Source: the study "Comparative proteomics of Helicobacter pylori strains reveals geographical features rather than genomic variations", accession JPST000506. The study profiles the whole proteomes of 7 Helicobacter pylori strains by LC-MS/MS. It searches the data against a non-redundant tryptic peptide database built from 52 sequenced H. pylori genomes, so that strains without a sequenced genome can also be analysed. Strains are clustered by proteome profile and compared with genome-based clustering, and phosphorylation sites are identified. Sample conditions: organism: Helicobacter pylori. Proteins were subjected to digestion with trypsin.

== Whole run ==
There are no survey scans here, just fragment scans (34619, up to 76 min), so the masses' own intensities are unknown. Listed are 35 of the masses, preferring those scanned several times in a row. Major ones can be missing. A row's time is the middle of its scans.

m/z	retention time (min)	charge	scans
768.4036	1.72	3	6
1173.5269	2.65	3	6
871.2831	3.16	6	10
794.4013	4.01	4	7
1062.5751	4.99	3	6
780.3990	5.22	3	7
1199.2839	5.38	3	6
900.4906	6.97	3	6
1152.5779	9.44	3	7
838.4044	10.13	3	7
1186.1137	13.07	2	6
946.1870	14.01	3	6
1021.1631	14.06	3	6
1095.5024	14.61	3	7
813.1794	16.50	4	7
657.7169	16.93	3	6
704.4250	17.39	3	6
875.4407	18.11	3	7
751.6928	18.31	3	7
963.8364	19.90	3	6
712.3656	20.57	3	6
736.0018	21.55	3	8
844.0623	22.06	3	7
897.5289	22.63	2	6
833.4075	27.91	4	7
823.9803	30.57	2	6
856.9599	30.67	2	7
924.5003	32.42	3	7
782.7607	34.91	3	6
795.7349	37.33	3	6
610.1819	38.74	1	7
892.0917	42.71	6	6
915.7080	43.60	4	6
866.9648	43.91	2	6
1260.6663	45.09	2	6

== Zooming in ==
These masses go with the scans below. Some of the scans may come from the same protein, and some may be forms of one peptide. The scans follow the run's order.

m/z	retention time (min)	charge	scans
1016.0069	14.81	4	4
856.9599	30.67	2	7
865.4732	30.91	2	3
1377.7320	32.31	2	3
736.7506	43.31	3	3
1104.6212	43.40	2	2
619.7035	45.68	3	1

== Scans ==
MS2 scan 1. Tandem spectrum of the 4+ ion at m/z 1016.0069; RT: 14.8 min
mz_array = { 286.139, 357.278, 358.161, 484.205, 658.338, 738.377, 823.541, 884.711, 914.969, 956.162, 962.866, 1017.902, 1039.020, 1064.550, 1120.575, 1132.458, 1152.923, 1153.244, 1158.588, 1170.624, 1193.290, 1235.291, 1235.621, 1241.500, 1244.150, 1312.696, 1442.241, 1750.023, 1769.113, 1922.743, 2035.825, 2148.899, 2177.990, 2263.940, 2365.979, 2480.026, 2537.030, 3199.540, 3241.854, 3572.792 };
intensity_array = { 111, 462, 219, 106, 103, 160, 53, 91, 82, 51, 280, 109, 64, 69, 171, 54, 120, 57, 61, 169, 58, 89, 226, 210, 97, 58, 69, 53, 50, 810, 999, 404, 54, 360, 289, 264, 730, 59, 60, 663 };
Peak assignments:
658.338 y_6
914.969 y_17(2+)
1120.575 y_21(2+)
3572.792 y_32
1235.291 y_33(3+) +M
358.161 b_3 +EDI
1235.621 y_33(3+) M+1
Top candidate: EDIMTQNYALMQHFVLVAQGMRPPIGEVYAPTESPK 60%
Source protein: a variant or close relative of NADH-quinone oxidoreductase subunit D (nuoD, A0A0J8JSC8), if the peptide is right

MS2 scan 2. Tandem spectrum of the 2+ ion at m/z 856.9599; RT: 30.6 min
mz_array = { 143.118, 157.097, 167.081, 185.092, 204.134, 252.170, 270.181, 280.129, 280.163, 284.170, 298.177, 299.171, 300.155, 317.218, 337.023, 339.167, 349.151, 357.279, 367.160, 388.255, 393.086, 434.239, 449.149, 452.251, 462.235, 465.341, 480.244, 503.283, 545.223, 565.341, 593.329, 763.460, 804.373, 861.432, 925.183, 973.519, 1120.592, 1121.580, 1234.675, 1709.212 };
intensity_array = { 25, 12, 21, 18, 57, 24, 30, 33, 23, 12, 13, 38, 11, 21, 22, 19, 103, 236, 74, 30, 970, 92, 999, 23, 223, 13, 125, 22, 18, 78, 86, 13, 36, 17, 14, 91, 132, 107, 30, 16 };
Peak assignments:
204.134 y_2 +GK
317.218 y_3 +I
388.255 y_4 +A
503.283 y_5 +D
973.519 y_9
1120.592 y_10 +F
280.129 b_3 +[Gln->pyro-Glu]-QAP
367.160 b_4 +S
480.244 b_5 +I
593.329 b_6 +I
349.151 b_4-18
462.235 b_5-18
339.167 a_4
452.251 a_5
280.163 int. PSI-18
298.177 int. PSI
300.155 int. IDA
Top candidate: [Gln->pyro-Glu]-QAPSIIFIDEIDAIGK 99%
Source protein: ATP-dependent zinc metalloprotease FtsH (ftsH, P71408)

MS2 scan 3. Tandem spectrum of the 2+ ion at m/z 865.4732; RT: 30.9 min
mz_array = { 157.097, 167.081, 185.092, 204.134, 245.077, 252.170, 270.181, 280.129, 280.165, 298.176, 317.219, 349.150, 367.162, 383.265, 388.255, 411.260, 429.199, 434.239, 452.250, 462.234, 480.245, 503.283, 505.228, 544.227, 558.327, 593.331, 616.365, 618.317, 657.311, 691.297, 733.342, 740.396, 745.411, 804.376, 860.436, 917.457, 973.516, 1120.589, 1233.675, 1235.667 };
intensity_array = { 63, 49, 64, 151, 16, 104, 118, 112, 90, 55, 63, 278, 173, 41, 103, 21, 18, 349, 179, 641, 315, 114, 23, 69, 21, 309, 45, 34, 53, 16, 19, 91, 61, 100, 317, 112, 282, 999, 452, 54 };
Against scan 2, the neutral mass is about 17.03 Da heavier. Shared peaks include scan 2's y_2, y_3, y_4, y_5, y_9 and y_10.
Peak assignments:
204.134 y_2 +GK
317.219 y_3 +I
388.255 y_4 +A
503.283 y_5 +D
616.365 y_6 +I
745.411 y_7 +E
860.436 y_8 +D
973.516 y_9 +I
1120.589 y_10 +F
1233.675 y_11 +I
280.129 b_3-17
367.162 b_4-17
480.245 b_5-17
593.331 b_6-17
740.396 b_7-17
157.097 int. PS-28
167.081 int. PS-18
185.092 int. PS
245.077 int. DE
280.165 int. PSI-18
298.176 int. PSI
411.260 int. PSII
429.199 int. EIDA
505.228 int. FIDE
558.327 int. PSIIF
Top candidate: QAPSIIFIDEIDAIGK 99%
Source protein: ATP-dependent zinc metalloprotease FtsH (ftsH, P71408)

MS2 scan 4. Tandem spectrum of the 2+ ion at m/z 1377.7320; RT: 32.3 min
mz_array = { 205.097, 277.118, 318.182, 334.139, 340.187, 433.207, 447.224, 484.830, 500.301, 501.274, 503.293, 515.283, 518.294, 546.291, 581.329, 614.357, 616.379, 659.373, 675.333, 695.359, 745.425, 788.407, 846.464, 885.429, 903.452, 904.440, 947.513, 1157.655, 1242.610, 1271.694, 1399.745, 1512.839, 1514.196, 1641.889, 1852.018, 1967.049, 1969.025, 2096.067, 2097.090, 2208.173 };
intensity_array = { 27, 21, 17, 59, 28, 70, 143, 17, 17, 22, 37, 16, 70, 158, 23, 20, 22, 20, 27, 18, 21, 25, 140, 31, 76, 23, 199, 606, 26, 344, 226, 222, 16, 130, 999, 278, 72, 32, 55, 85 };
Peak assignments:
503.293 y_4
616.379 y_5 +L
745.425 y_6 +E
846.464 y_7 +T
947.513 y_8 +T
1157.655 y_10 +PI
1271.694 y_11 +N
1399.745 y_12 +Q
1512.839 y_13 +L
1641.889 y_14 +E
1852.018 y_16 +PL
1967.049 y_17 +D
2096.067 y_18 +E
318.182 b_3 +LGF
447.224 b_4 +E
546.291 b_5 +V
659.373 b_6 +L
788.407 b_7 +E
903.452 b_8 +D
1242.610 b_11 +PLE
885.429 b_8-18
518.294 a_5
205.097 int. GF
277.118 int. FE
334.139 int. GFE
340.187 int. PLE
433.207 int. GFEV
581.329 int. PLELQ
Top candidate: LGFEVLEDPLELQNPITTELNTLR 99%
Source protein: Phenylalanine--tRNA ligase beta subunit (pheT, P56145)

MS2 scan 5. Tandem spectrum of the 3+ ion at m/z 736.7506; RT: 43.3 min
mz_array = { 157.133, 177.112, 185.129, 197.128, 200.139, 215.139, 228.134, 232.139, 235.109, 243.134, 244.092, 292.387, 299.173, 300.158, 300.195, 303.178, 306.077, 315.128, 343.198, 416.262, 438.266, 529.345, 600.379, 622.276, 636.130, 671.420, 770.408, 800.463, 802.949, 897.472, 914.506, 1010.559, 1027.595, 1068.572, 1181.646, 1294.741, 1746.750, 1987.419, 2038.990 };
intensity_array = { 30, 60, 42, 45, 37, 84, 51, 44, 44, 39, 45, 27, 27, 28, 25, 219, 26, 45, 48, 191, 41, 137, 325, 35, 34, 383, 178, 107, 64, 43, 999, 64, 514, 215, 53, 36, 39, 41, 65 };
Peak assignments:
232.139 y_2 +GR
303.178 y_3 +A
416.262 y_4 +L
529.345 y_5 +L
600.379 y_6 +A
671.420 y_7 +A
800.463 y_8 +E
914.506 y_9 +N
1027.595 y_10 +I
215.139 b_2 +LT
343.198 b_4 +AG
770.408 b_9
1068.572 b_12 +LAN
1181.646 b_13 +I
1294.741 b_14 +I
897.472 y_9-17
1010.559 y_10-17
197.128 b_2-18
438.266 b_5-18
157.133 int. LA-28
185.129 int. LA
200.139 int. NI-28
228.134 int. NI
244.092 int. NE
299.173 int. LAN
300.158 int. ADL
315.128 int. NEA
Top candidate: LTAGLAGADLANIINEAALLAGR 99%
Source protein: ATP-dependent zinc metalloprotease FtsH (ftsH, P71408)

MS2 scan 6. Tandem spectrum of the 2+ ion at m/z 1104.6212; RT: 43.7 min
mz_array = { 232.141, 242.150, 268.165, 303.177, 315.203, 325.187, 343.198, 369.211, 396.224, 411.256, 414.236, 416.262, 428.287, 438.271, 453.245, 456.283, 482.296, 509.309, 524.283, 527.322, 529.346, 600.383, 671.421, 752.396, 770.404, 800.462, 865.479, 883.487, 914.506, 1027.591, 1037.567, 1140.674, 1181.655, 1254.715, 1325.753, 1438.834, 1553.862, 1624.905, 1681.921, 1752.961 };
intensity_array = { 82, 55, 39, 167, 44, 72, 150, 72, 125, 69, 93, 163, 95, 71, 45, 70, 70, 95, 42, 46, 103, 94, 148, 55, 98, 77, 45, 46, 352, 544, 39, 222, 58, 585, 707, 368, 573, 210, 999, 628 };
The same neutral mass as scan 5, at another charge and at about the same time. Shared peaks include scan 5's y_3, y_4, y_5, y_6, y_7, y_8, y_9 and y_10.
Peak assignments:
232.141 y_2 +GR
303.177 y_3 +A
416.262 y_4 +L
529.346 y_5 +L
600.383 y_6 +A
671.421 y_7 +A
800.462 y_8 +E
914.506 y_9 +N
1027.591 y_10 +I
1140.674 y_11 +I
1254.715 y_12 +N
1325.753 y_13 +A
1438.834 y_14 +L
1553.862 y_15 +D
1624.905 y_16 +A
1681.921 y_17 +G
1752.961 y_18 +A
343.198 b_4
456.283 b_5 +L
527.322 b_6 +A
770.404 b_9 +GAD
883.487 b_10 +L
1181.655 b_13 +ANI
268.165 b_3-18
325.187 b_4-18
438.271 b_5-18
509.309 b_6-18
752.396 b_9-18
865.479 b_10-18
315.203 a_4
428.287 a_5
242.150 int. AGL
Top candidate: LTAGLAGADLANIINEAALLAGR 99%
Source protein: ATP-dependent zinc metalloprotease FtsH (ftsH, P71408)

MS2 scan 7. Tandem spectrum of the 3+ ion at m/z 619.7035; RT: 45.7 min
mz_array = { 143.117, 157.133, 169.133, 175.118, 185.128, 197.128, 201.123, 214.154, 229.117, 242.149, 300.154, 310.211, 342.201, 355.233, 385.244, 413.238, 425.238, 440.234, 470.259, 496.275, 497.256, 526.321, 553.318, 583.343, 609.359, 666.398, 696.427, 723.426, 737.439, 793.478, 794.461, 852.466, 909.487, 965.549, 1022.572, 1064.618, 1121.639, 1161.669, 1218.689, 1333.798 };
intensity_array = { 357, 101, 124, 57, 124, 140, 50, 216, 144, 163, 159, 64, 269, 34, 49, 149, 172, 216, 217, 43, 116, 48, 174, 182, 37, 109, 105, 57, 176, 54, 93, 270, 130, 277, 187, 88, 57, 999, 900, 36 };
Peak assignments:
175.118 y_1 +R
440.234 y_4 +GAH
553.318 y_5 +L
666.398 y_6 +L
737.439 y_7 +A
852.466 y_8 +D
965.549 y_9 +I
1064.618 y_10 +V
1161.669 y_11 +P
242.149 b_2 +[Carbamidomethyl]-IA
355.233 b_3 +L
470.259 b_4 +D
583.343 b_5 +L
696.427 b_6 +L
793.478 b_7 +P
143.117 a_1
214.154 a_2
157.133 int. AL-28
169.133 int. PV-28
185.128 int. AL
197.128 int. PV
201.123 int. LD-28
229.117 int. LD
300.154 int. ALD
310.211 int. LPV
342.201 int. LDL
413.238 int. ALDL
425.238 int. PVID
496.275 int. PVIDA
609.359 int. PVIDAL
Top candidate: [Carbamidomethyl]-IALDLLPVIDALLGAHR 75%
Source protein: Protein GrpE (grpE, A0AAE7DTC8), if the peptide is right

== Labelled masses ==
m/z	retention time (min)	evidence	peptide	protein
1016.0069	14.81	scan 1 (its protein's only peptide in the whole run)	EDIMTQNYALMQHFVLVAQGMRPPIGEVYAPTESPK (uncertain)	a variant or close relative of nuoD, if the peptide is right (rests on one peptide)
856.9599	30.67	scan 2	[Gln->pyro-Glu]-QAPSIIFIDEIDAIGK	ftsH
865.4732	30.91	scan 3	QAPSIIFIDEIDAIGK	ftsH
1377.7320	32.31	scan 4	LGFEVLEDPLELQNPITTELNTLR	pheT
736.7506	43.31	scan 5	LTAGLAGADLANIINEAALLAGR	ftsH
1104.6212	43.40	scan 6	LTAGLAGADLANIINEAALLAGR	ftsH
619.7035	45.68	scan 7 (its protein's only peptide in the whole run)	[Carbamidomethyl]-IALDLLPVIDALLGAHR (uncertain)	grpE, if the peptide is right (rests on one peptide)

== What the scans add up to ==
- Scans 2, 3, 5 and 6: 2 peptides of ATP-dependent zinc metalloprotease FtsH (ftsH, P71408). These scans cover residues 261-276 and 372-394 of its 632 residues.